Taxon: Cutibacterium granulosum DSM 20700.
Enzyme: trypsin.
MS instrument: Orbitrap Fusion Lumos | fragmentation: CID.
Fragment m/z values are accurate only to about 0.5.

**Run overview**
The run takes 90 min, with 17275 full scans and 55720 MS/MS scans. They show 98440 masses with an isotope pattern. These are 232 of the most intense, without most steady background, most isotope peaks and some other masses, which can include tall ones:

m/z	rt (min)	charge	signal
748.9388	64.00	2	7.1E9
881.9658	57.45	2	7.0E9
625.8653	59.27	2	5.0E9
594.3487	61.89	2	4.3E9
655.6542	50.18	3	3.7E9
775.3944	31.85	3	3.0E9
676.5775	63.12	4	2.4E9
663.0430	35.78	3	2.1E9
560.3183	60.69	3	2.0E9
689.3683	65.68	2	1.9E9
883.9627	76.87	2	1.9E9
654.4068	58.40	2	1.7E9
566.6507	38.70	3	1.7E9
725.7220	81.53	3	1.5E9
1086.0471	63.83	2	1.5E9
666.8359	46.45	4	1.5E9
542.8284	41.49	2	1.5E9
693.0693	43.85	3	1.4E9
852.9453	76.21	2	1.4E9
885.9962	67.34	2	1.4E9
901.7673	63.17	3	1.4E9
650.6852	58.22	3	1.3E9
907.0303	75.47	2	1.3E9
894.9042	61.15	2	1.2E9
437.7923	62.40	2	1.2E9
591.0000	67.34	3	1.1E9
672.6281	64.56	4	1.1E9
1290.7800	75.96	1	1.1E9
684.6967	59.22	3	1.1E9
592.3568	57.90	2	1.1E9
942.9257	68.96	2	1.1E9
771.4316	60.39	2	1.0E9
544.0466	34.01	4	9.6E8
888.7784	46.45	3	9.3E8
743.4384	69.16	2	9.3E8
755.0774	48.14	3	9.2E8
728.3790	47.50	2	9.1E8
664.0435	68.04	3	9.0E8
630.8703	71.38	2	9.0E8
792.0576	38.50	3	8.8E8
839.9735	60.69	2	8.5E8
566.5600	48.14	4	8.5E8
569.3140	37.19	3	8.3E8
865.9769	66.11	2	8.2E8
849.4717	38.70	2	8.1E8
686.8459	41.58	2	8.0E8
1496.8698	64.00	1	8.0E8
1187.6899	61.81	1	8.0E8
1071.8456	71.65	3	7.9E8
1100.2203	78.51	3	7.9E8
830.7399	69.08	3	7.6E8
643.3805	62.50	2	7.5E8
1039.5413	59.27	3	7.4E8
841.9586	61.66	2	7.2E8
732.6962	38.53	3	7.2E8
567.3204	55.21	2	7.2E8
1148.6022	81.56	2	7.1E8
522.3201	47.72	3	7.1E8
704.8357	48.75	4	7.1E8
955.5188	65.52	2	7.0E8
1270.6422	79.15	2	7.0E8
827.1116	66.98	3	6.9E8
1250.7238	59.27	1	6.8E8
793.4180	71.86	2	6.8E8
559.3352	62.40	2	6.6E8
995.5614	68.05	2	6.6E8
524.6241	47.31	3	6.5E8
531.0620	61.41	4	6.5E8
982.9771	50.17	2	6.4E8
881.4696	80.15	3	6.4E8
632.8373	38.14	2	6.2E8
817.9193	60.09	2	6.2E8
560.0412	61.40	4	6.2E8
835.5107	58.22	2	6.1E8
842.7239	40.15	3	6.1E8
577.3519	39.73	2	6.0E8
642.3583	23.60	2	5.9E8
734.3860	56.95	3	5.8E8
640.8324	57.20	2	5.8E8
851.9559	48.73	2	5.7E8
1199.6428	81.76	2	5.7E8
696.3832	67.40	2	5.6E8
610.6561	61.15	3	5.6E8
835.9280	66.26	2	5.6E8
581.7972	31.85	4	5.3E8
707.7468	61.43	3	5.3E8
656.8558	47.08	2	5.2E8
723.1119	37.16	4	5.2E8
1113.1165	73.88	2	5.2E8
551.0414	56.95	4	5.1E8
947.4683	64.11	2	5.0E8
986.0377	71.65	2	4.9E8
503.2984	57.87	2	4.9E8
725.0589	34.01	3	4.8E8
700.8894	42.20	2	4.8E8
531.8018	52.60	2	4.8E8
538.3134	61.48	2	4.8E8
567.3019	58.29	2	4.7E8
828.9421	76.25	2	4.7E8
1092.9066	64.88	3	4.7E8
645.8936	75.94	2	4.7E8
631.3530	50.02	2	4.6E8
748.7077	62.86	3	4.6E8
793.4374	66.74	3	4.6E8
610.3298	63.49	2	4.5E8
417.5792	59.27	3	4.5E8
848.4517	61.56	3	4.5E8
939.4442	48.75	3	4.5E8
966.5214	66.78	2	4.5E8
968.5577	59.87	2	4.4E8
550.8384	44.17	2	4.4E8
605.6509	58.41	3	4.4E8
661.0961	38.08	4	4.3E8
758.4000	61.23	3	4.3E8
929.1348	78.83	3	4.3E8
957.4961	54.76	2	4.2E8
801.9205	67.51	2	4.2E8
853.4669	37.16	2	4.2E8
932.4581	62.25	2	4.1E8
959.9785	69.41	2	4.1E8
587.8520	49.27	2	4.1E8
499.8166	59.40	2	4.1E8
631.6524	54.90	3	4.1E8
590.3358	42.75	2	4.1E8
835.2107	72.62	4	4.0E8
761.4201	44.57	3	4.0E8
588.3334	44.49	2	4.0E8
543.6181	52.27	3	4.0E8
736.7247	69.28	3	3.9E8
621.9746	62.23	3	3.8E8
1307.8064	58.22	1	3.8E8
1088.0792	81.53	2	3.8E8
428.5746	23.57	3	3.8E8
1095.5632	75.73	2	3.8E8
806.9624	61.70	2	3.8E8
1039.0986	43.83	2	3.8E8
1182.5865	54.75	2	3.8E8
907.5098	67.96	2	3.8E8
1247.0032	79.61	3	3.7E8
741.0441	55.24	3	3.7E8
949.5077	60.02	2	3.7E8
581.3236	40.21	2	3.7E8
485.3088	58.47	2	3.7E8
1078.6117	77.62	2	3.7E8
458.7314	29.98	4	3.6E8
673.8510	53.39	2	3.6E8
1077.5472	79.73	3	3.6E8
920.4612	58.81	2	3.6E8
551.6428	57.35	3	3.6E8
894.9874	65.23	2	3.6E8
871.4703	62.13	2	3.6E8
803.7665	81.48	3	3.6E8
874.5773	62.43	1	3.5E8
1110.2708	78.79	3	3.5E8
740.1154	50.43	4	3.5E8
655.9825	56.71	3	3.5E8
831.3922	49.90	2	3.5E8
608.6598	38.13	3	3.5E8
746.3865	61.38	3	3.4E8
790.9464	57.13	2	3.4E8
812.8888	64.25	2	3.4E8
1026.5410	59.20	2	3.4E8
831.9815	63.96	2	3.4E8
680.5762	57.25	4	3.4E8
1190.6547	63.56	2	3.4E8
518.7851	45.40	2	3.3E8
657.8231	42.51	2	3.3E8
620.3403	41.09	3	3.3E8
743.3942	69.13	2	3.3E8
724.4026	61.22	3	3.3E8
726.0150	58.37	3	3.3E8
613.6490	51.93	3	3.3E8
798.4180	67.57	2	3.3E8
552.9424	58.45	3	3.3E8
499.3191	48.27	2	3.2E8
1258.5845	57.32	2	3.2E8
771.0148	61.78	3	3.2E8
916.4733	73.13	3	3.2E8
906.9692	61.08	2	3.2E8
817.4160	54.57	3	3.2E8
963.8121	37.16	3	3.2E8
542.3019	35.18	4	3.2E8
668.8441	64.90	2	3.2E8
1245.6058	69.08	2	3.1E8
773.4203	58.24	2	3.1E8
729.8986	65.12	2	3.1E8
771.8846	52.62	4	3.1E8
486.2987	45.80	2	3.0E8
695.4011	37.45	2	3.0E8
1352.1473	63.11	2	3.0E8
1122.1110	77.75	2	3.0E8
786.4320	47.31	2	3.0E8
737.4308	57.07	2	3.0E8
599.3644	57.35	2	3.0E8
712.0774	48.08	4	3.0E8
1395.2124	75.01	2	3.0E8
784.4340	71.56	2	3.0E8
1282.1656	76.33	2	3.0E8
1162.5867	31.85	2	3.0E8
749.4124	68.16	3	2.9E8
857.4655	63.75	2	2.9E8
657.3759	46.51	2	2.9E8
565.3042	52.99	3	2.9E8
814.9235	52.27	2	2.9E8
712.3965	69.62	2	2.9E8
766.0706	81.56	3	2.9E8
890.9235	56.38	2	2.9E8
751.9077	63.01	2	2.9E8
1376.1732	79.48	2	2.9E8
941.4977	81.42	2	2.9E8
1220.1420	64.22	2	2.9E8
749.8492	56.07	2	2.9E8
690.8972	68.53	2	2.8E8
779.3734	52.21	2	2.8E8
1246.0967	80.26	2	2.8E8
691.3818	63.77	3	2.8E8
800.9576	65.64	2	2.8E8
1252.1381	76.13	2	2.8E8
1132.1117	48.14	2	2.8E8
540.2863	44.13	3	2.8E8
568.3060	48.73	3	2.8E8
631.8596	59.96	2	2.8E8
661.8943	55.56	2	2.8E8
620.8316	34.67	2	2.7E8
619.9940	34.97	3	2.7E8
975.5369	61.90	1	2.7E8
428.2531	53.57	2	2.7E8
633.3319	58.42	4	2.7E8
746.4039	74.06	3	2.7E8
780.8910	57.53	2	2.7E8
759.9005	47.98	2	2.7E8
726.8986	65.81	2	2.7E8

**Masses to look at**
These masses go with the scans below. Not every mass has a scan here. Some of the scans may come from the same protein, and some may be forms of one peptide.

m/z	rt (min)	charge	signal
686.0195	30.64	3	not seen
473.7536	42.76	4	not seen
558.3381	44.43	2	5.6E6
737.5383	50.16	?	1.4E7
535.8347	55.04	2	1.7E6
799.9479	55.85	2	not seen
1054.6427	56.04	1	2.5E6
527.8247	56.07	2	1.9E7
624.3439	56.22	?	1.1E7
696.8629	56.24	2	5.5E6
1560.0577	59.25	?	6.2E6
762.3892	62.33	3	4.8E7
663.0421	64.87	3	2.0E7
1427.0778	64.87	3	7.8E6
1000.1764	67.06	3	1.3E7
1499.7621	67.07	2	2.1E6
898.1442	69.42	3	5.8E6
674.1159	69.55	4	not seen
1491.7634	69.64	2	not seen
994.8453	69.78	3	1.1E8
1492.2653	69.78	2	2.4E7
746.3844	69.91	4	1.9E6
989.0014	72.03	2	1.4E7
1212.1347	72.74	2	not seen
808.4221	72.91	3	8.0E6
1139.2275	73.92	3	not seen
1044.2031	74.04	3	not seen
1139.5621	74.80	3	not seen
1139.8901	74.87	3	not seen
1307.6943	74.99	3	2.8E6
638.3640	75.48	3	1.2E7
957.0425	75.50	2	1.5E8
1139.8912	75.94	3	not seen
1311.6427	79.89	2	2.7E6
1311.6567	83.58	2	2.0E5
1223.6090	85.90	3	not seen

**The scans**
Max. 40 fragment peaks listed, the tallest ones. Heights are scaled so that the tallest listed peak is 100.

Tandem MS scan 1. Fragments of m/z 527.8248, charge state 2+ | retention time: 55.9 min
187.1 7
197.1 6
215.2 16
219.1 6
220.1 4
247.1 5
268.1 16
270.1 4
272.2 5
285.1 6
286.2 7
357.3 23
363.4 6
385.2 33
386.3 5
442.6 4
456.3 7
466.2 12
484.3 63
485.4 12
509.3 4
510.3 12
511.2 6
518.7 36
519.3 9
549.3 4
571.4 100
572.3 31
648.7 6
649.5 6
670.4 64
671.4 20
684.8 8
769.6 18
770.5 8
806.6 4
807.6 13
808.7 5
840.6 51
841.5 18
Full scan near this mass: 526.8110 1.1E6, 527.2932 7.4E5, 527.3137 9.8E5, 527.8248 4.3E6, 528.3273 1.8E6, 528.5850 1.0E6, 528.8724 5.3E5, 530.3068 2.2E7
Interpretation: LTAVVPIWR
Chance of being right: 99%
From: Metal binding protein (H641_08912, U1EUC6)
Assigned peaks: 187.1 is a2; 197.1 is b2-H2O; 215.2 is b2; 268.1 is b3-H2O; 286.2 is b3; 357.3 is a4; 385.2 is b4; 386.3 is b4+i; 484.3 is b5; 485.4 is b5+i; 518.7 is p-H2O²⁺; 571.4 is y4; 572.3 is y4+i; 670.4 is y5; 671.4 is y5+i; 769.6 is y6; 770.5 is y6+i; 840.6 is y7; 841.5 is y7+i

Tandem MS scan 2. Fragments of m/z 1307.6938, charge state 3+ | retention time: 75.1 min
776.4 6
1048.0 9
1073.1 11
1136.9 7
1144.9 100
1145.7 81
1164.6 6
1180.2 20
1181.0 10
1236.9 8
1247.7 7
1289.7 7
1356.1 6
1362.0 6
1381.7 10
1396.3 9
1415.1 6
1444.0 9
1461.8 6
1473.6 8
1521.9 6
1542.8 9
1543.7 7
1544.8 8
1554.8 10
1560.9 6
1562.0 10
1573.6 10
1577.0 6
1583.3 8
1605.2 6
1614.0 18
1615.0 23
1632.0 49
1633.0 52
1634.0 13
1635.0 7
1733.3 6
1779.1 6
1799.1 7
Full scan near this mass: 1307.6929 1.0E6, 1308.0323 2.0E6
Interpretation: unknown

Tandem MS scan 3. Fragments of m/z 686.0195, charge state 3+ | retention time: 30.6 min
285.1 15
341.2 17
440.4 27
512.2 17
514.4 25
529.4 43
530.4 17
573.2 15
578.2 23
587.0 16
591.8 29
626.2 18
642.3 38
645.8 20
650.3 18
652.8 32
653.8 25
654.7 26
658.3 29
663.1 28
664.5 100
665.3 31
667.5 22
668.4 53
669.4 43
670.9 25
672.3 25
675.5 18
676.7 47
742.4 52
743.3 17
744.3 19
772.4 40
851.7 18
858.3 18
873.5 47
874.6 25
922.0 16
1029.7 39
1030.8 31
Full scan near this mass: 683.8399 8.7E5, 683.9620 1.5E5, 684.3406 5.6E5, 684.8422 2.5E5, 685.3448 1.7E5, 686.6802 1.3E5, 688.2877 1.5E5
Interpretation: no reliable match

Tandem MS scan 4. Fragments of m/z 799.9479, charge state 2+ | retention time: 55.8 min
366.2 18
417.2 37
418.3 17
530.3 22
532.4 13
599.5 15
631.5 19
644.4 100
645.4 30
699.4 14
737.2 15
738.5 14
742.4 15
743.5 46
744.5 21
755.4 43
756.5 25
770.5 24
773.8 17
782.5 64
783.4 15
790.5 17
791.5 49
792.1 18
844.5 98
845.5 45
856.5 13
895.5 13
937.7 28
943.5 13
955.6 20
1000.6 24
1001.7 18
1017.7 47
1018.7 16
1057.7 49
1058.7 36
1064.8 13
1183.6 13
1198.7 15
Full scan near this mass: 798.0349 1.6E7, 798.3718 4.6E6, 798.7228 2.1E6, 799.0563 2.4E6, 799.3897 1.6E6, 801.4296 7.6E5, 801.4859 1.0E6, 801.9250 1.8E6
Interpretation: LIDSLGGVTVNINQR
Chance of being right: 99%
From: Putative transcriptional regulator (H641_04743, U1FBJ9)
Assigned peaks: 417.2 is y3; 530.3 is y4; 599.5 is b6; 644.4 is y5; 645.4 is y5+i; 743.5 is y6; 744.5 is y6+i; 755.4 is b8; 756.5 is b8+i; 844.5 is y7; 845.5 is y7+i; 856.5 is b9; 937.7 is b10-H2O; 943.5 is y8; 955.6 is b10; 1000.6 is y9; 1001.7 is y9+i; 1057.7 is y10; 1058.7 is y10+i

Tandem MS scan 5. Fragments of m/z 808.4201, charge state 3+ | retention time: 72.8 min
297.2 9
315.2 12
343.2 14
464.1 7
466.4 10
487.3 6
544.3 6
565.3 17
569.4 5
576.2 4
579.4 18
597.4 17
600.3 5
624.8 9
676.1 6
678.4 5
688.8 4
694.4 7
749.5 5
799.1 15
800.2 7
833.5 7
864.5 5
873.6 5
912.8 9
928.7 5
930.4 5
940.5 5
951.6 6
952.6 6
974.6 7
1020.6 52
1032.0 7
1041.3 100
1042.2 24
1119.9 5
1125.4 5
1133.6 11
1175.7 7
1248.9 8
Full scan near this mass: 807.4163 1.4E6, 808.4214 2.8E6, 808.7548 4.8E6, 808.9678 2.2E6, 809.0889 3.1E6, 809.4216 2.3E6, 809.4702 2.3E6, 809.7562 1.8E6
Interpretation: ADGVPVWVTHIPTVSDALTSMAR
Chance of being right: 99%
From: Metal binding protein (H641_08912, U1EUC6)
Assigned peaks: 315.2 is a4; 343.2 is b4; 464.1 is y4; 565.3 is y5; 576.2 is y11²⁺; 579.4 is b11-H2O²⁺; 624.8 is y12²⁺; 678.4 is y6; 749.5 is y7; 864.5 is y8; 873.6 is b17²⁺; 930.4 is b18²⁺; 951.6 is y9; 1041.3 is y19²⁺; 1125.4 is b22²⁺; 1133.6 is y11-H2O; 1175.7 is b11; 1248.9 is y12

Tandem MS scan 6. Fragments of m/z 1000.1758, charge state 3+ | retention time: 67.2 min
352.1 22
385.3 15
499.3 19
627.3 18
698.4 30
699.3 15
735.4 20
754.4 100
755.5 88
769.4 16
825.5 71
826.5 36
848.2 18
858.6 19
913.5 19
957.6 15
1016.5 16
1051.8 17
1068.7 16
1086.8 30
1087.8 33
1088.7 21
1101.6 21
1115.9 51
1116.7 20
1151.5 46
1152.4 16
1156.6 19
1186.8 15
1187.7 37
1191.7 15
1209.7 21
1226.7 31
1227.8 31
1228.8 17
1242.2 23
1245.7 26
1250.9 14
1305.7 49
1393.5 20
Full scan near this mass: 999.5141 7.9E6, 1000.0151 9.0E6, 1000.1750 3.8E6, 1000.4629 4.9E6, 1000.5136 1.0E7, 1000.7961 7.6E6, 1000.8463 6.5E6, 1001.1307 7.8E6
Interpretation: M[Oxidation]FGFQAAGAAPLVLGHDVENPETVATAIR
Chance of being right: 90%
From: Threonine synthase (H641_02028, U1FE72)
Assigned peaks: 352.1 is b3; 385.3 is b7²⁺; 499.3 is b4; 627.3 is b5; 698.4 is b6; 699.3 is b6+i; 769.4 is b7; 957.6 is y9; 1016.5 is y19²⁺; 1051.8 is y20²⁺; 1115.9 is y22²⁺; 1151.5 is y23²⁺; 1186.8 is y24²⁺; 1250.9 is y25²⁺

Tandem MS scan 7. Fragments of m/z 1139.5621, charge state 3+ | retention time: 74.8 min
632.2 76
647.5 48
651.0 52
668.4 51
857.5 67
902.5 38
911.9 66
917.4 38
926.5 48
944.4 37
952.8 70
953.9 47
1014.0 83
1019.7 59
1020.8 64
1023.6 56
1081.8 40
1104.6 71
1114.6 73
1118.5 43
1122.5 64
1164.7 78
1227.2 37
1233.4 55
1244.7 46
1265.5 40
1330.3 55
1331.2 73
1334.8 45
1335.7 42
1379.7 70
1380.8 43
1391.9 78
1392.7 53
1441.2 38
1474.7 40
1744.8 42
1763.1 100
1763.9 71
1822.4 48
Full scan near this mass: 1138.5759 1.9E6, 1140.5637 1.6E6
Interpretation: TASFEIVDC[Carbamidomethyl]LGDAPDIHALPVGN[Deamidated]AGNITAYWK
Chance of being right: 65%
Other possibilities: TASFEIVDC[Carbamidomethyl]LGDAPDIHALPVGNAGN[Deamidated]ITAYWK (prob. 5%); none of these (prob. 30%)
From: Threonine synthase (H641_02028, U1FE72), if the peptide is right
Assigned peaks, taking the likeliest candidate: 668.4 is y5; 1019.7 is y19²⁺; 1023.6 is y9; 1233.4 is b24²⁺; 1379.7 is b13; 1380.8 is b13+i; 1391.9 is y13; 1392.7 is y13+i; 1441.2 is y27²⁺

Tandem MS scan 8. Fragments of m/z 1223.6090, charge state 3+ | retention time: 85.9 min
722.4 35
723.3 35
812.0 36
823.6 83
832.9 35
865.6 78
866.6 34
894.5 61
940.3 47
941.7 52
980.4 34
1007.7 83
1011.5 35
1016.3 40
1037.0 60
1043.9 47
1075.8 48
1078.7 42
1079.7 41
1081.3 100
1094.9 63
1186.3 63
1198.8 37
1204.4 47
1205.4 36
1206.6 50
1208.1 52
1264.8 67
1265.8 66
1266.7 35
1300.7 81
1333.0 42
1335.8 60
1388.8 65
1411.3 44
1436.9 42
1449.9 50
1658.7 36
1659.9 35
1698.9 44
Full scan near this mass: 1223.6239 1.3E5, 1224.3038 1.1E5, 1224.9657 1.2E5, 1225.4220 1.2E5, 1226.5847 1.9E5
Interpretation: unknown

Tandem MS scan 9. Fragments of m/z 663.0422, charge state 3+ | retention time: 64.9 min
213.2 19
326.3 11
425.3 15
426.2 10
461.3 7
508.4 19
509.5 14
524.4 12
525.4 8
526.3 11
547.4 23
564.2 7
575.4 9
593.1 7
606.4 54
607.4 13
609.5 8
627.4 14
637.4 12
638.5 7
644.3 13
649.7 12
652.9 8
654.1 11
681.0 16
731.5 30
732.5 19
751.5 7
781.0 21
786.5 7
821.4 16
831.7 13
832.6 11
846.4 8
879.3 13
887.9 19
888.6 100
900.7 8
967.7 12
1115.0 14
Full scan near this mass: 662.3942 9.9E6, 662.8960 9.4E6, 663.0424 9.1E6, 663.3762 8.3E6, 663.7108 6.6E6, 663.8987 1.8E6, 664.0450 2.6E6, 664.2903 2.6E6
Interpretation: IVITVTGN[Deamidated]GLKDIDTALSR
Chance of being right: 80%
Other possibilities: none of these (prob. 20%)
From: Threonine synthase (H641_02028, U1FE72), if the peptide is right
Assigned peaks: 213.2 is b2; 326.3 is b3; 508.4 is b5-H2O; 526.3 is b5; 547.4 is y5; 606.4 is b12²⁺; 609.5 is b6-H2O; 627.4 is b6; 681.0 is y13²⁺; 731.5 is y14²⁺; 781.0 is y15²⁺; 831.7 is y16²⁺; 887.9 is y17²⁺

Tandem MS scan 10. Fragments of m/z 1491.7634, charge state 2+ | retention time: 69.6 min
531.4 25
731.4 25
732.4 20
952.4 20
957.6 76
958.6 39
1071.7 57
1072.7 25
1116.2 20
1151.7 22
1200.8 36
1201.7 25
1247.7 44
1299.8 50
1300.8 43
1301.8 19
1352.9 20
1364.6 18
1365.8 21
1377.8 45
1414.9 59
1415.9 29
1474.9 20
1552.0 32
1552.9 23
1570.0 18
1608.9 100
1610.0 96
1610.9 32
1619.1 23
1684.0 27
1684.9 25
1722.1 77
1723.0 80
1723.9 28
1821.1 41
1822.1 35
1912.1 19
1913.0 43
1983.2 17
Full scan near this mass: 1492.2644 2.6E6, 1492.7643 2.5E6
Interpretation: MFGFQAAGAAPLVLGHDVENPETVATAIR
Chance of being right: 90%
From: Threonine synthase (H641_02028, U1FE72)
Assigned peaks: 531.4 is y5; 731.4 is y7; 952.4 is b10; 957.6 is y9; 958.6 is y9+i; 1071.7 is y10; 1072.7 is y10+i; 1200.8 is y11; 1201.7 is y11+i; 1299.8 is y12; 1300.8 is y12+i; 1352.9 is y27²⁺; 1414.9 is y13; 1415.9 is y13+i; 1552.0 is y14; 1552.9 is y14+i; 1608.9 is y15; 1610.0 is y15+i; 1684.0 is b17; 1684.9 is b17+i; 1722.1 is y16; 1723.0 is y16+i; 1821.1 is y17; 1822.1 is y17+i; 1912.1 is b19

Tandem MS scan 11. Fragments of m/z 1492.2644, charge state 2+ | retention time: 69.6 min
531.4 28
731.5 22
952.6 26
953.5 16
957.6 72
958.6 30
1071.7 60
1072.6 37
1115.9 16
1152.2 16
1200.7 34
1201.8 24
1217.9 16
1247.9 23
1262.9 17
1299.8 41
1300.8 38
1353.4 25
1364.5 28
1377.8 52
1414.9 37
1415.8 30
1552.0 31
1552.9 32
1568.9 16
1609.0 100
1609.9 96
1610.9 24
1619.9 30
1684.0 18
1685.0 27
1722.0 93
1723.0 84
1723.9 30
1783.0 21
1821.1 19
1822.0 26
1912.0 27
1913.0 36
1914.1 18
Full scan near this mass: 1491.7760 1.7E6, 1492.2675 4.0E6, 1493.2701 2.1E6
Interpretation: MFGFQAAGAAPLVLGHDVENPETVATAIR via the M+1 peak
Chance of being right: 80%
Other possibilities: MFGFQAAGAAPLVLGHDVEN[Deamidated]PETVATAIR (prob. 5%)
From: Threonine synthase (H641_02028, U1FE72)
Assigned peaks, taking the likeliest candidate: 531.4 is y5; 731.5 is y7; 952.6 is b10; 953.5 is b10+i; 957.6 is y9; 958.6 is y9+i; 1071.7 is y10; 1072.6 is y10+i; 1115.9 is y22²⁺; 1200.7 is y11; 1201.8 is y11+i; 1217.9 is b24-H2O²⁺; 1299.8 is y12; 1300.8 is y12+i; 1414.9 is y13; 1415.8 is y13+i; 1552.0 is y14; 1552.9 is y14+i; 1568.9 is b16; 1609.0 is y15; 1609.9 is y15+i; 1684.0 is b17; 1722.0 is y16; 1723.0 is y16+i; 1783.0 is b18; 1821.1 is y17; 1822.0 is y17+i; 1912.0 is b19; 1913.0 is b19+i

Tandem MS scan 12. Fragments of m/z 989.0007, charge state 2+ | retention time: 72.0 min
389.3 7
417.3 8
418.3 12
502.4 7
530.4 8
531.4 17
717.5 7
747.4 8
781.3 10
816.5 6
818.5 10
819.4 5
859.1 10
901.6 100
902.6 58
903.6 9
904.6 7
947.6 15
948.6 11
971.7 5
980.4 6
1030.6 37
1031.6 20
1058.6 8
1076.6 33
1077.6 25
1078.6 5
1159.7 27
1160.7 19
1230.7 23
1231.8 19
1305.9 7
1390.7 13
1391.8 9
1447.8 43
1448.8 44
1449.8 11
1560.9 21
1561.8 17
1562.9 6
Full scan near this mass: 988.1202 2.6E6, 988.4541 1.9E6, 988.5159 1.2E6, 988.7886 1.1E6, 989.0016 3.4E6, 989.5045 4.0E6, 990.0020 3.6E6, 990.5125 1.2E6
Interpretation: LFGVLGC[Carbamidomethyl]AEEPSWLTAAR
Chance of being right: 99%
From: Metal binding protein (H641_08912, U1EUC6)
Assigned peaks: 389.3 is a4; 417.3 is b4; 418.3 is y4; 502.4 is a5; 530.4 is b5; 531.4 is y5; 717.5 is y6; 747.4 is b7; 781.3 is y14²⁺; 818.5 is b8; 819.4 is b8+i; 859.1 is y16²⁺; 901.6 is y8; 902.6 is y8+i; 947.6 is b9; 948.6 is b9+i; 1030.6 is y9; 1031.6 is y9+i; 1058.6 is b10-H2O; 1076.6 is b10; 1077.6 is b10+i; 1159.7 is y10; 1160.7 is y10+i; 1230.7 is y11; 1231.8 is y11+i; 1390.7 is y12; 1391.8 is y12+i; 1447.8 is y13; 1448.8 is y13+i; 1560.9 is y14; 1561.8 is y14+i

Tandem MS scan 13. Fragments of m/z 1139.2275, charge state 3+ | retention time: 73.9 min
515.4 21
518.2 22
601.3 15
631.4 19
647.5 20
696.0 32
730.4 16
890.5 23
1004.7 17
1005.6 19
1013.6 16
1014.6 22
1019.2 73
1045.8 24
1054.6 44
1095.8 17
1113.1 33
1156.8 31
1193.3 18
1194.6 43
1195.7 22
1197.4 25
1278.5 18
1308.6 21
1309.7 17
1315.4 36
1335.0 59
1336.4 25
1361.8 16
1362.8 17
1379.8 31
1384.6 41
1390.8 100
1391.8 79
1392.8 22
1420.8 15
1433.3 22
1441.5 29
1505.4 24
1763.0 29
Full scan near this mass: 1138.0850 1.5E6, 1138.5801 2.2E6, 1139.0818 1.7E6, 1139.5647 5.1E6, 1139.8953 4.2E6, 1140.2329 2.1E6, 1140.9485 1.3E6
Interpretation: TASFEIVDC[Carbamidomethyl]LGDAPDIHALPVGNAGNITAYWK
Chance of being right: 90%
From: Threonine synthase (H641_02028, U1FE72)
Assigned peaks: 518.2 is b5-H2O; 631.4 is b6-H2O; 647.5 is y12²⁺ or y18³⁺; 696.0 is y13²⁺; 730.4 is b7-H2O; 890.5 is y25³⁺; 1004.7 is b19-H2O²⁺; 1005.6 is y9-H2O or b9-H2O; 1013.6 is b19²⁺; 1019.2 is y19²⁺; 1045.8 is y20-H2O²⁺; 1054.6 is y20²⁺; 1194.6 is y11; 1195.7 is y11+i; 1197.4 is y23²⁺ or b23²⁺; 1308.6 is b12; 1309.7 is b12+i; 1335.0 is y25²⁺; 1361.8 is b13-H2O; 1379.8 is b13; 1384.6 is y26²⁺; 1390.8 is y13; 1391.8 is y13+i; 1505.4 is y28²⁺

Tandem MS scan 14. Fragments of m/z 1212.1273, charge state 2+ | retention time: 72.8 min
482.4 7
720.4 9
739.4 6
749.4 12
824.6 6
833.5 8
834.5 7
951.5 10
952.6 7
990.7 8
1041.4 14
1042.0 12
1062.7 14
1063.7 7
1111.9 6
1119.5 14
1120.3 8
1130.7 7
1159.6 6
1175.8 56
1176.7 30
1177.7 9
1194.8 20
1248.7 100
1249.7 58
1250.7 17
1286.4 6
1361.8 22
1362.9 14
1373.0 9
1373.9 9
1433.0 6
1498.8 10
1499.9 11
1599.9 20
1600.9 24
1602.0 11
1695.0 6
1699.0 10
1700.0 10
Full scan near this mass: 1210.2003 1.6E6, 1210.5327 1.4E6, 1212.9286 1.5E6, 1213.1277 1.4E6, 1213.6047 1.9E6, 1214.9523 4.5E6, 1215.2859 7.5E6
Same neutral mass as scan 5, at another charge and at about the same time. The peaks in common include scan 5's b11, y7, y9, y12 and y19²⁺.
Interpretation: ADGVPVWVTHIPTVSDALTSMAR
Chance of being right: 99%
From: Metal binding protein (H641_08912, U1EUC6)
Assigned peaks: 749.4 is y7; 824.6 is b8; 951.5 is y9; 952.6 is y9+i; 1041.4 is y19²⁺; 1062.7 is b10; 1063.7 is b10+i; 1119.5 is y21²⁺; 1175.8 is b11; 1248.7 is y12; 1249.7 is y12+i; 1361.8 is y13; 1362.9 is y13+i; 1498.8 is y14; 1499.9 is y14+i; 1599.9 is y15; 1600.9 is y15+i; 1699.0 is y16; 1700.0 is y16+i

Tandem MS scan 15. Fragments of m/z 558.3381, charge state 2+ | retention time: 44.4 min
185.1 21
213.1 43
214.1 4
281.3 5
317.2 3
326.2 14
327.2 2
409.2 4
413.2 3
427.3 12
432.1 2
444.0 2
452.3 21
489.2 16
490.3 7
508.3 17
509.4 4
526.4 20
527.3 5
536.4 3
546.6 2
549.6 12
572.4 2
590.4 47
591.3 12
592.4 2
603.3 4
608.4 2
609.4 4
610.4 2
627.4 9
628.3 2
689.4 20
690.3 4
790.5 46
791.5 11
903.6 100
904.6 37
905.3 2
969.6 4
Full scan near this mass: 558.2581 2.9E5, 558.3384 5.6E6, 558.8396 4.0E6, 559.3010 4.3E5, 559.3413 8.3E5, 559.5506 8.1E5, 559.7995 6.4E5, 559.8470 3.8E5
Interpretation: IVITVTGN[Deamidated]GLK
Chance of being right: 98%
From: Threonine synthase (H641_02028, U1FE72)
Assigned peaks: 185.1 is a2; 213.1 is b2; 317.2 is y3; 326.2 is b3; 409.2 is b4-H2O; 427.3 is b4; 452.3 is y9²⁺; 489.2 is y5; 490.3 is y5+i; 508.3 is b5-H2O; 509.4 is b5-H2O+i; 526.4 is b5; 527.3 is b5+i; 549.6 is p-H2O²⁺; 572.4 is y6-H2O; 590.4 is y6; 591.3 is y6+i; 609.4 is b6-H2O; 627.4 is b6; 628.3 is b6+i; 689.4 is y7; 690.3 is y7+i; 790.5 is y8; 791.5 is y8+i; 903.6 is y9; 904.6 is y9+i; 969.6 is b10

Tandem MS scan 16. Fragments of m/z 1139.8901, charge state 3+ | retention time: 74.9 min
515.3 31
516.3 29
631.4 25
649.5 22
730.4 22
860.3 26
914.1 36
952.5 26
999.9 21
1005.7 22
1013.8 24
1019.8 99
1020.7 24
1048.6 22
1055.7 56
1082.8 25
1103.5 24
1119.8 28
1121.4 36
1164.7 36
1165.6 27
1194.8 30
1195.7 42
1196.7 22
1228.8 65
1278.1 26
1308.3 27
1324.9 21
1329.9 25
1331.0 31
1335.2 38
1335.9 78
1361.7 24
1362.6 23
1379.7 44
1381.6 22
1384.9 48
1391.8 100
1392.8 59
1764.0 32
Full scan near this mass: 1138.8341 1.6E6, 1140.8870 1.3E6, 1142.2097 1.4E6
Interpretation: TASFEIVDC[Carbamidomethyl]LGDAPDIHALPVGN[Deamidated]AGNITAYWK via the M+1 peak
Chance of being right: 60%
Other possibilities: TASFEIVDC[Carbamidomethyl]LGDAPDIHALPVGN[Deamidated]AGN[Deamidated]ITAYWK (prob. 15%); TASFEIVDC[Carbamidomethyl]LGDAPDIHALPVGNAGN[Deamidated]ITAYWK via the M+1 peak (prob. 10%); none of these (prob. 15%)
From: Threonine synthase (H641_02028, U1FE72)
Assigned peaks, taking the likeliest candidate: 631.4 is b6-H2O; 649.5 is b6; 730.4 is b7-H2O; 952.5 is y8; 1013.8 is b19²⁺; 1019.8 is y19²⁺; 1195.7 is y11; 1196.7 is y11+i; 1278.1 is y24²⁺; 1335.2 is y25²⁺; 1361.7 is b13-H2O; 1362.6 is b13-H2O+i; 1379.7 is b13; 1384.9 is y26²⁺; 1391.8 is y13; 1392.8 is y13+i

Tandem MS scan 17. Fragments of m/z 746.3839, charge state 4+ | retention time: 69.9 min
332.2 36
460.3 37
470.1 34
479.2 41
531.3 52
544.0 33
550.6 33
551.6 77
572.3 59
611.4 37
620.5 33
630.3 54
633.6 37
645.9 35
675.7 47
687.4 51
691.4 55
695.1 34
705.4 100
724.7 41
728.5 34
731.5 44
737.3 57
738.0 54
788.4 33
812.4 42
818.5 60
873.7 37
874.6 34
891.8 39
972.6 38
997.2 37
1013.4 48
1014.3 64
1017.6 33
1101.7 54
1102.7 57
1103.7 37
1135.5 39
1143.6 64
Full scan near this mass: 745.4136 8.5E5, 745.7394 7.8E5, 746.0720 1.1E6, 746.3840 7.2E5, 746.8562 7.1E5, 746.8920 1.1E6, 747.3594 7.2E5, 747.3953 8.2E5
Interpretation: MFGFQAAGAAPLVLGHDVENPETVATAIR
Chance of being right: 90%
From: Threonine synthase (H641_02028, U1FE72)
Assigned peaks: 460.3 is y4; 531.3 is y5; 611.4 is b5; 630.3 is y6; 731.5 is y7; 1013.4 is b20²⁺

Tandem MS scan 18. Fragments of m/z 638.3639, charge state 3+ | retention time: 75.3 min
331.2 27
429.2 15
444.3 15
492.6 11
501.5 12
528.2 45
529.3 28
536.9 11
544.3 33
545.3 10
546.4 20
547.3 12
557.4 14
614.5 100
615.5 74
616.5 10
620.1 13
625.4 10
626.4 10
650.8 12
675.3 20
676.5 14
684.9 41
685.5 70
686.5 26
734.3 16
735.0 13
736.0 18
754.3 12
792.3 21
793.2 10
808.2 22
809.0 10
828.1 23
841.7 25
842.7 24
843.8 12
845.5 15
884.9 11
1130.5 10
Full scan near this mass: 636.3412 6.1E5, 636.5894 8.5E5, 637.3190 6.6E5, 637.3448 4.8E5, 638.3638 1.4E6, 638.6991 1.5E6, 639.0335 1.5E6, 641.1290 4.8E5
Interpretation: EGIFVEPASAAGVAGLLALK
Chance of being right: 99%
From: Threonine synthase (H641_02028, U1FE72)
Assigned peaks: 331.2 is y3; 429.2 is b4-H2O; 444.3 is y4; 492.6 is y11²⁺; 501.5 is b10²⁺; 528.2 is b11-H2O²⁺ or b5-H2O; 536.9 is b11²⁺; 546.4 is b5; 557.4 is y5; 614.5 is y6; 620.1 is y14²⁺; 675.3 is b6; 684.9 is y15²⁺; 685.5 is y7; 686.5 is y7+i; 734.3 is y16²⁺; 754.3 is b7-H2O; 792.3 is b17²⁺; 841.7 is y9

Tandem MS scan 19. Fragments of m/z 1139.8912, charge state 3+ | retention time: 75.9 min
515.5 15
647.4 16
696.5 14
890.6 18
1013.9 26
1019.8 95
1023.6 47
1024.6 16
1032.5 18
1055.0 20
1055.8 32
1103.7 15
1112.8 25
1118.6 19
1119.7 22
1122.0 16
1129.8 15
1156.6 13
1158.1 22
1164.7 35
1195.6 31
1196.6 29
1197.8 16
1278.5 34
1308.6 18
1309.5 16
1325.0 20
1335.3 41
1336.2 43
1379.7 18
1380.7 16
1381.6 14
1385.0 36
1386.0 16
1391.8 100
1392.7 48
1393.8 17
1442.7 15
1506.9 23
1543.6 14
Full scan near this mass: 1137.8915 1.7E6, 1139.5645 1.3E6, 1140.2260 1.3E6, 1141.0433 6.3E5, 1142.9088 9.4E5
Interpretation: TASFEIVDC[Carbamidomethyl]LGDAPDIHALPVGN[Deamidated]AGNITAYWK via the M+1 peak
Chance of being right: 45%
Other possibilities: TASFEIVDC[Carbamidomethyl]LGDAPDIHALPVGNAGN[Deamidated]ITAYWK via the M+1 peak (prob. 45%); none of these (prob. 10%)
From: Threonine synthase (H641_02028, U1FE72)
Assigned peaks, taking the likeliest candidate: 696.5 is y13²⁺; 890.6 is y25³⁺; 1013.9 is b19²⁺; 1019.8 is y19²⁺; 1023.6 is y9; 1024.6 is y9+i; 1055.0 is y20²⁺; 1112.8 is y21²⁺; 1118.6 is b10-H2O; 1195.6 is y11; 1196.6 is y11+i; 1308.6 is b12; 1309.5 is b12+i; 1335.3 is y25²⁺; 1379.7 is b13; 1380.7 is b13+i; 1385.0 is y26²⁺; 1391.8 is y13; 1392.7 is y13+i

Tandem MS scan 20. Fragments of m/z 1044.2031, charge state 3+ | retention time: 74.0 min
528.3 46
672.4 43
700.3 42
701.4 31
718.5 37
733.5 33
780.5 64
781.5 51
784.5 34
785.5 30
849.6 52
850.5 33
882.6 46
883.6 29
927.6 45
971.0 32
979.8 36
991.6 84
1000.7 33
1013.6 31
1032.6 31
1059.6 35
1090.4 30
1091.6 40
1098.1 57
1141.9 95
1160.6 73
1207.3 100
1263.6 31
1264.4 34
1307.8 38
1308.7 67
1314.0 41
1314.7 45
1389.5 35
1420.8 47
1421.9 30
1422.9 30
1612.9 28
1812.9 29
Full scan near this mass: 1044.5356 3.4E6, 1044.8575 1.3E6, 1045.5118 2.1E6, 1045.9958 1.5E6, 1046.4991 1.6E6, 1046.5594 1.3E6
Interpretation: YLQVTLMSIPVGESIGLEAHPDTDQ[Deamidated]FLR
Chance of being right: 60%
Other possibilities: none of these (prob. 40%)
From: Cupin (L860_11225, A0A9X5R0A9), if the peptide is right
Assigned peaks: 718.5 is b6; 780.5 is y6; 849.6 is b7; 1098.1 is y20²⁺; 1141.9 is y21²⁺; 1207.3 is y22²⁺; 1263.6 is y23²⁺; 1612.9 is y14

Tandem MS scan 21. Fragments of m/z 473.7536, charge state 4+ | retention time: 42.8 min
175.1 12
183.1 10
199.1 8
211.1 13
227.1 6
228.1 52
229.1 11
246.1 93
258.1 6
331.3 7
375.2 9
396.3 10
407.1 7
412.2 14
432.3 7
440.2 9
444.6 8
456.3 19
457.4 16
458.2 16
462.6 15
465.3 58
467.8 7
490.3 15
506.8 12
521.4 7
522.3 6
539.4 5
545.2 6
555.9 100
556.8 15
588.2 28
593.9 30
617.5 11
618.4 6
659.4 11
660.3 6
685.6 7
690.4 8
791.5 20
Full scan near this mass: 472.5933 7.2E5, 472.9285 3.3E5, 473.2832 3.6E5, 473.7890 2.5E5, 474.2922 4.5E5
Interpretation: LNFFHPNVIGHEQIAR
Chance of being right: 99%
From: Thrombospondin (L860_02515, A0A9X5LV35)
Assigned peaks: 175.1 is y1; 211.1 is b2-NH3; 228.1 is b2; 246.1 is y2; 375.2 is b3; 412.2 is y11³⁺; 462.6 is y8²⁺; 506.8 is y13³⁺; 555.9 is y14³⁺; 593.9 is y15³⁺; 617.5 is y11²⁺; 659.4 is b5; 660.3 is b5+i

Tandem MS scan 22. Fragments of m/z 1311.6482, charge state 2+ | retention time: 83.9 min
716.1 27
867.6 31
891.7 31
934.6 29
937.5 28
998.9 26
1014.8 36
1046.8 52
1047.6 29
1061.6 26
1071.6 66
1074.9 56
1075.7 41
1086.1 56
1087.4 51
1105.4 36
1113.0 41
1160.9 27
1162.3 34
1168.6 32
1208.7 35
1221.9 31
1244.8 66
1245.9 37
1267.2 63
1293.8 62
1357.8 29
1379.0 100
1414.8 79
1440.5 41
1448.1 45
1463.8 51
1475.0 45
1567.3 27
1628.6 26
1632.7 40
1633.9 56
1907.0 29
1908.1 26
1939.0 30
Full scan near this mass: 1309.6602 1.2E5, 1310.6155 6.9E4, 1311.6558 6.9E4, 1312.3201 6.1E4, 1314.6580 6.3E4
Interpretation: DDSN[Deamidated]GLISSVTDEQILDAQAFLAAK
Chance of being right: 55%
Other possibilities: DDSNGLISSVTDEQILDAQAFLAAK via the M+1 peak (prob. 5%); none of these (prob. 40%)
From: Threonine synthase (H641_02028, U1FE72), if the peptide is right
Assigned peaks, taking the likeliest candidate: 716.1 is b7; 934.6 is y9; 1160.9 is y11; 1633.9 is y15; 1907.0 is y18; 1908.1 is y18+i

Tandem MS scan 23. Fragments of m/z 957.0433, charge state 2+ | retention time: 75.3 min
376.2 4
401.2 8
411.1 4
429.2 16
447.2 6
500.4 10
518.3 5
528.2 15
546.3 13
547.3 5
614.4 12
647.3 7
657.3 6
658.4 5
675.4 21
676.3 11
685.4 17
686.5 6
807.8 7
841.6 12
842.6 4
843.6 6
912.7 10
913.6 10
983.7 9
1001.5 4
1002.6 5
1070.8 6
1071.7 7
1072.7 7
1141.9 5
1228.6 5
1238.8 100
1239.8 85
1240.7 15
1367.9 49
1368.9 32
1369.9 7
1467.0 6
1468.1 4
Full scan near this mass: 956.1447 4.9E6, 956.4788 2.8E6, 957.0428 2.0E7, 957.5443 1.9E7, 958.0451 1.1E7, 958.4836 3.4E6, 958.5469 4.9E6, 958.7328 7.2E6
The same neutral mass as scan 18, in a different charge state and at about the same time. Recurring here: that scan's b5, b6, y6, y7 and y9.
Interpretation: EGIFVEPASAAGVAGLLALK
Chance of being right: 99%
From: Threonine synthase (H641_02028, U1FE72)
Assigned peaks: 429.2 is b4-H2O; 447.2 is b4; 518.3 is a5; 528.2 is b5-H2O; 546.3 is b5; 547.3 is b5+i; 614.4 is y6; 647.3 is a6; 657.3 is b6-H2O; 675.4 is b6; 676.3 is b6+i; 685.4 is y7; 686.5 is y7+i; 807.8 is y17²⁺; 841.6 is y9; 842.6 is y9+i; 843.6 is b8; 912.7 is y10; 983.7 is y11; 1001.5 is b10; 1070.8 is y12; 1072.7 is b11; 1141.9 is y13; 1228.6 is b13; 1238.8 is y14; 1239.8 is y14+i; 1367.9 is y15; 1368.9 is y15+i; 1467.0 is y16; 1468.1 is y16+i

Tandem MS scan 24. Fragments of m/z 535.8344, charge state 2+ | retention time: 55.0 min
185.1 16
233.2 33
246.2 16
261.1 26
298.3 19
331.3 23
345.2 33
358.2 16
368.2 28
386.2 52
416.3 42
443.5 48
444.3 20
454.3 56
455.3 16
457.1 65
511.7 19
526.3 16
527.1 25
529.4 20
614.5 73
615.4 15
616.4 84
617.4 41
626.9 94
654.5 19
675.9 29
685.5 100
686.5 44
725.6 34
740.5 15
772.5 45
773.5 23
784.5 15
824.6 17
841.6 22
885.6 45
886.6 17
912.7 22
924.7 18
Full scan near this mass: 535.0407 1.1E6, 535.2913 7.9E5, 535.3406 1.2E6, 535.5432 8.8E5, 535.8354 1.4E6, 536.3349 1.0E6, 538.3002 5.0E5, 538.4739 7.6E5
Against scan 18, the neutral mass is about 842.42 Da lighter. Shared peaks include scan 18's y3, y4, y6, y7 and y9.
Interpretation: SAAGVAGLLALK
Chance of being right: 99%
From: Threonine synthase (H641_02028, U1FE72)
Assigned peaks: 331.3 is y3; 358.2 is a5; 368.2 is b5-H2O; 386.2 is b5; 444.3 is y4; 457.1 is y10²⁺; 527.1 is p-H2O²⁺; 614.5 is y6; 615.4 is y6+i; 685.5 is y7; 686.5 is y7+i; 740.5 is b9; 784.5 is y8; 824.6 is y9-NH3; 841.6 is y9; 912.7 is y10; 924.7 is b11

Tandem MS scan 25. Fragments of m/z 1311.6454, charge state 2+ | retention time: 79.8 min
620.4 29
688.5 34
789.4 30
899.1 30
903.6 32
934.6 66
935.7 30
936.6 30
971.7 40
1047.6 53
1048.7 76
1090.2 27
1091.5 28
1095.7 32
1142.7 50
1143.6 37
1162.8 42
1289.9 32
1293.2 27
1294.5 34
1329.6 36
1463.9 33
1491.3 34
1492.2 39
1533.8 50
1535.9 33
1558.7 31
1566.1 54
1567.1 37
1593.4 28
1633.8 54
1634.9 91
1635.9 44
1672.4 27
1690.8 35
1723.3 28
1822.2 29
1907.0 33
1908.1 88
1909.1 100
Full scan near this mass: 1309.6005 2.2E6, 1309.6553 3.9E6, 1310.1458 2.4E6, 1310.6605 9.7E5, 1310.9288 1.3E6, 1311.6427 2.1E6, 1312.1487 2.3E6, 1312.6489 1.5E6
Interpretation: DDSNGLISSVTDEQ[Deamidated]ILDAQAFLAAK
Chance of being right: 45%
Other possibilities: DDSN[Deamidated]GLISSVTDEQILDAQAFLAAK (prob. 40%); none of these (prob. 15%)
From: Threonine synthase (H641_02028, U1FE72)
Assigned peaks, taking the likeliest candidate: 620.4 is y6; 934.6 is y9; 935.7 is y9+i; 1047.6 is y10; 1289.9 is y12; 1533.8 is y14; 1558.7 is b15-NH3; 1634.9 is y15; 1635.9 is y15+i; 1908.1 is y18; 1909.1 is y18+i

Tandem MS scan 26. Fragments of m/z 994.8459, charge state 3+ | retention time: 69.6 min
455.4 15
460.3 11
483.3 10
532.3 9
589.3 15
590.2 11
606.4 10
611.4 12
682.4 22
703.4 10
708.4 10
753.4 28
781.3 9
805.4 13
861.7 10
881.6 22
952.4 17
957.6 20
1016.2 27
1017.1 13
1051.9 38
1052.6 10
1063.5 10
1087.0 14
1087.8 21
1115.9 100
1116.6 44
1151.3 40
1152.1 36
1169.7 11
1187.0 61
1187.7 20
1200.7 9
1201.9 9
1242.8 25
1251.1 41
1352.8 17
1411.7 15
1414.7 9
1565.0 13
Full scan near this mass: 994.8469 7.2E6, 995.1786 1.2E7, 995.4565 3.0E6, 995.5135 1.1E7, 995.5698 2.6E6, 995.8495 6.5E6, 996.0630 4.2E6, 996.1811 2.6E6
The same neutral mass as scan 10, in a different charge state and at about the same time. Recurring here: scan 10's b10, y9, y11, y13 and y27²⁺.
Interpretation: MFGFQAAGAAPLVLGHDVENPETVATAIR
Chance of being right: 90%
From: Threonine synthase (H641_02028, U1FE72)
Assigned peaks: 460.3 is y4; 483.3 is b4; 611.4 is b5; 682.4 is b6; 753.4 is b7; 861.7 is y16²⁺; 881.6 is b9; 952.4 is b10; 957.6 is y9; 1016.2 is y19²⁺; 1051.9 is y20²⁺; 1087.0 is y21²⁺; 1115.9 is y22²⁺; 1151.3 is y23²⁺; 1187.0 is y24²⁺; 1200.7 is y11; 1251.1 is y25²⁺; 1352.8 is y27²⁺; 1414.7 is y13

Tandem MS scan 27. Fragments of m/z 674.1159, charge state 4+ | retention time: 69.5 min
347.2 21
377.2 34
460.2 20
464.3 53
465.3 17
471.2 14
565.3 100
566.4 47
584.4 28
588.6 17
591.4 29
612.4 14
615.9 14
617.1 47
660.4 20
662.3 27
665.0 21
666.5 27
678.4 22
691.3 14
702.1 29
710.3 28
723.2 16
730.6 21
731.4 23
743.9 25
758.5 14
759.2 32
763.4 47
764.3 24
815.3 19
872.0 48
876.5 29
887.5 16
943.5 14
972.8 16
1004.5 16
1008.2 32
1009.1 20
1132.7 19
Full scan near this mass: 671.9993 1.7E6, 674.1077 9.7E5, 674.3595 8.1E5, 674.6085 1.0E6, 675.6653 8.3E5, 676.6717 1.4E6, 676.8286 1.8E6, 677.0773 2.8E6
Interpretation: LRADGVPVWVTHIPTVSDALTSMAR via the M+1 peak
Chance of being right: 90%
From: Metal binding protein (H641_08912, U1EUC6)
Assigned peaks: 377.2 is y3; 464.3 is y4; 465.3 is y4+i; 565.3 is y5; 566.4 is y5+i; 584.4 is a6; 612.4 is b6; 660.4 is y6-H2O; 662.3 is y18³⁺; 666.5 is b12²⁺; 678.4 is y6; 710.3 is b20³⁺; 723.2 is b13²⁺; 731.4 is y7-H2O; 743.9 is b21³⁺; 943.5 is y17²⁺; 972.8 is b18²⁺; 1008.2 is b19²⁺

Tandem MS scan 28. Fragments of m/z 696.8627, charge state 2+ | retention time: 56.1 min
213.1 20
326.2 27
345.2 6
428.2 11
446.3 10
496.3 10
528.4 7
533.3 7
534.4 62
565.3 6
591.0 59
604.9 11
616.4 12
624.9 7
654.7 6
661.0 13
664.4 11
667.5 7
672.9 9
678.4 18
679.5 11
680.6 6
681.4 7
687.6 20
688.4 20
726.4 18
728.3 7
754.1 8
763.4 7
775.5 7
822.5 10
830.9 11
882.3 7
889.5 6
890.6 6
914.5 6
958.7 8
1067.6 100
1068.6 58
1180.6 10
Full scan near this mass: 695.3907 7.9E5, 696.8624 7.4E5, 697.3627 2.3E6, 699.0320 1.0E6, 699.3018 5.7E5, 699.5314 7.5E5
Interpretation: VILPDEPYSFGR
Chance of being right: 80%
Other possibilities: none of these (prob. 20%)
From: Metal binding protein (H641_08912, U1EUC6), if the peptide is right
Assigned peaks: 213.1 is b2; 326.2 is b3; 428.2 is y7²⁺; 534.4 is y9²⁺; 591.0 is y10²⁺; 667.5 is b6; 726.4 is y6; 1067.6 is y9; 1068.6 is y9+i; 1180.6 is y10

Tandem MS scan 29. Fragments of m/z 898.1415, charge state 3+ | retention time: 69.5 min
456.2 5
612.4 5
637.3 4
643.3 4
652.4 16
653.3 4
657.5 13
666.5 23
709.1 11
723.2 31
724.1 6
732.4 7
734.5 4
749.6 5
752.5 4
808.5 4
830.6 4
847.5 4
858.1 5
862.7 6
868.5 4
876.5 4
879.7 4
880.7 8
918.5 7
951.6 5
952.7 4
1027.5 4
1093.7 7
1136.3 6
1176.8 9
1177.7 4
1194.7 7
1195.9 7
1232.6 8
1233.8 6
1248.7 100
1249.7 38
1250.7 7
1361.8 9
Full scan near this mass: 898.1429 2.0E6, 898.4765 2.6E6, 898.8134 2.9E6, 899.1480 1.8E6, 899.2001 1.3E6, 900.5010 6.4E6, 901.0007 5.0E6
Compared with scan 14, the neutral mass is about 269.16 Da heavier. Shared peaks include scan 14's y7, y9, y12 and y13. Shifted by that mass: scan 14's b8 to 1093.7 (b10 here).
Interpretation: LRADGVPVWVTHIPTVSDALTSMAR
Chance of being right: 90%
From: Metal binding protein (H641_08912, U1EUC6)
Assigned peaks: 456.2 is b4; 612.4 is b6; 657.5 is b12-H2O²⁺; 666.5 is b12²⁺; 723.2 is b13²⁺; 732.4 is y7-NH3; 749.6 is y7; 808.5 is b8; 847.5 is y8-NH3; 951.6 is y9; 1093.7 is b10; 1176.8 is y22²⁺ or b11-H2O; 1194.7 is b11; 1248.7 is y12; 1249.7 is y12+i; 1361.8 is y13

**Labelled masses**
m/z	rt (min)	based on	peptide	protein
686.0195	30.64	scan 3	not assigned	-
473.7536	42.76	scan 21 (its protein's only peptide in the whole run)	LNFFHPNVIGHEQIAR	Thrombospondin (A0A9X5LV35) (rests on one peptide)
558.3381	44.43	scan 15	IVITVTGN[Deamidated]GLK	Threonine synthase (U1FE72)
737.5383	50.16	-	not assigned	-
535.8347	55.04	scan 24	SAAGVAGLLALK	Threonine synthase (U1FE72)
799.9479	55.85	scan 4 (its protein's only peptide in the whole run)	LIDSLGGVTVNINQR	Putative transcriptional regulator (U1FBJ9) (rests on one peptide)
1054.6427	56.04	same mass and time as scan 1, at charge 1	LTAVVPIWR	Metal binding protein (U1EUC6)
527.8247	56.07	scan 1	LTAVVPIWR	Metal binding protein (U1EUC6)
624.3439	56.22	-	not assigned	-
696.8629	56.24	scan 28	VILPDEPYSFGR (uncertain)	Metal binding protein (U1EUC6), if the peptide is right
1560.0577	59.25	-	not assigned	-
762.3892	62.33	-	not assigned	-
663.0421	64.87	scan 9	IVITVTGN[Deamidated]GLKDIDTALSR (uncertain)	Threonine synthase (U1FE72), if the peptide is right
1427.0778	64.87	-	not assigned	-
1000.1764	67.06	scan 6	M[Oxidation]FGFQAAGAAPLVLGHDVENPETVATAIR	Threonine synthase (U1FE72)
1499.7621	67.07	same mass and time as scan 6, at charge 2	M[Oxidation]FGFQAAGAAPLVLGHDVENPETVATAIR	Threonine synthase (U1FE72)
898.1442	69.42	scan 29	LRADGVPVWVTHIPTVSDALTSMAR	Metal binding protein (U1EUC6)
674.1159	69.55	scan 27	LRADGVPVWVTHIPTVSDALTSMAR via the M+1 peak	Metal binding protein (U1EUC6)
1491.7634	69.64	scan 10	MFGFQAAGAAPLVLGHDVENPETVATAIR	Threonine synthase (U1FE72)
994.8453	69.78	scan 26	MFGFQAAGAAPLVLGHDVENPETVATAIR	Threonine synthase (U1FE72)
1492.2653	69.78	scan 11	MFGFQAAGAAPLVLGHDVENPETVATAIR via the M+1 peak (uncertain)	Threonine synthase (U1FE72)
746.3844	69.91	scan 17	MFGFQAAGAAPLVLGHDVENPETVATAIR	Threonine synthase (U1FE72)
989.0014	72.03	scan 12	LFGVLGC[Carbamidomethyl]AEEPSWLTAAR	Metal binding protein (U1EUC6)
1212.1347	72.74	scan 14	ADGVPVWVTHIPTVSDALTSMAR	Metal binding protein (U1EUC6)
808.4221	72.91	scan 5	ADGVPVWVTHIPTVSDALTSMAR	Metal binding protein (U1EUC6)
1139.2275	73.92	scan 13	TASFEIVDC[Carbamidomethyl]LGDAPDIHALPVGNAGNITAYWK	Threonine synthase (U1FE72)
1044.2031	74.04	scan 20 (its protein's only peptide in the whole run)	YLQVTLMSIPVGESIGLEAHPDTDQ[Deamidated]FLR (uncertain)	Cupin (A0A9X5R0A9), if the peptide is right (rests on one peptide)
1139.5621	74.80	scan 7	TASFEIVDC[Carbamidomethyl]LGDAPDIHALPVGN[Deamidated]AGNITAYWK (uncertain)	Threonine synthase (U1FE72), if the peptide is right
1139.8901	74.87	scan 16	TASFEIVDC[Carbamidomethyl]LGDAPDIHALPVGN[Deamidated]AGNITAYWK via the M+1 peak (uncertain)	Threonine synthase (U1FE72)
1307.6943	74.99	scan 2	not assigned	-
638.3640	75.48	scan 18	EGIFVEPASAAGVAGLLALK	Threonine synthase (U1FE72)
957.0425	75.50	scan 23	EGIFVEPASAAGVAGLLALK	Threonine synthase (U1FE72)
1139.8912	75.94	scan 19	TASFEIVDC[Carbamidomethyl]LGDAPDIHALPVGN[Deamidated]AGNITAYWK via the M+1 peak (uncertain)	Threonine synthase (U1FE72)
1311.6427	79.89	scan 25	DDSNGLISSVTDEQ[Deamidated]ILDAQAFLAAK (site uncertain)	Threonine synthase (U1FE72)
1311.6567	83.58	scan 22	DDSN[Deamidated]GLISSVTDEQILDAQAFLAAK (uncertain)	Threonine synthase (U1FE72), if the peptide is right
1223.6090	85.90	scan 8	not assigned	-

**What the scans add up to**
- Scans 1, 5, 12, 14, 27 and 29: 4 peptides of Metal binding protein (H641_08912, U1EUC6). These scans cover residues 163-205 and 217-225 of its 323 residues. Scan 28 may belong here too.
- Scans 6, 10, 11, 13, 15, 16, 17, 18, 19, 23, 24, 25 and 26: 6 peptides of Threonine synthase (H641_02028, U1FE72). These scans cover residues 168-199, 216-244, 259-303 and 314-324 of its 355 residues. Scans 7, 9 and 22 may belong here too.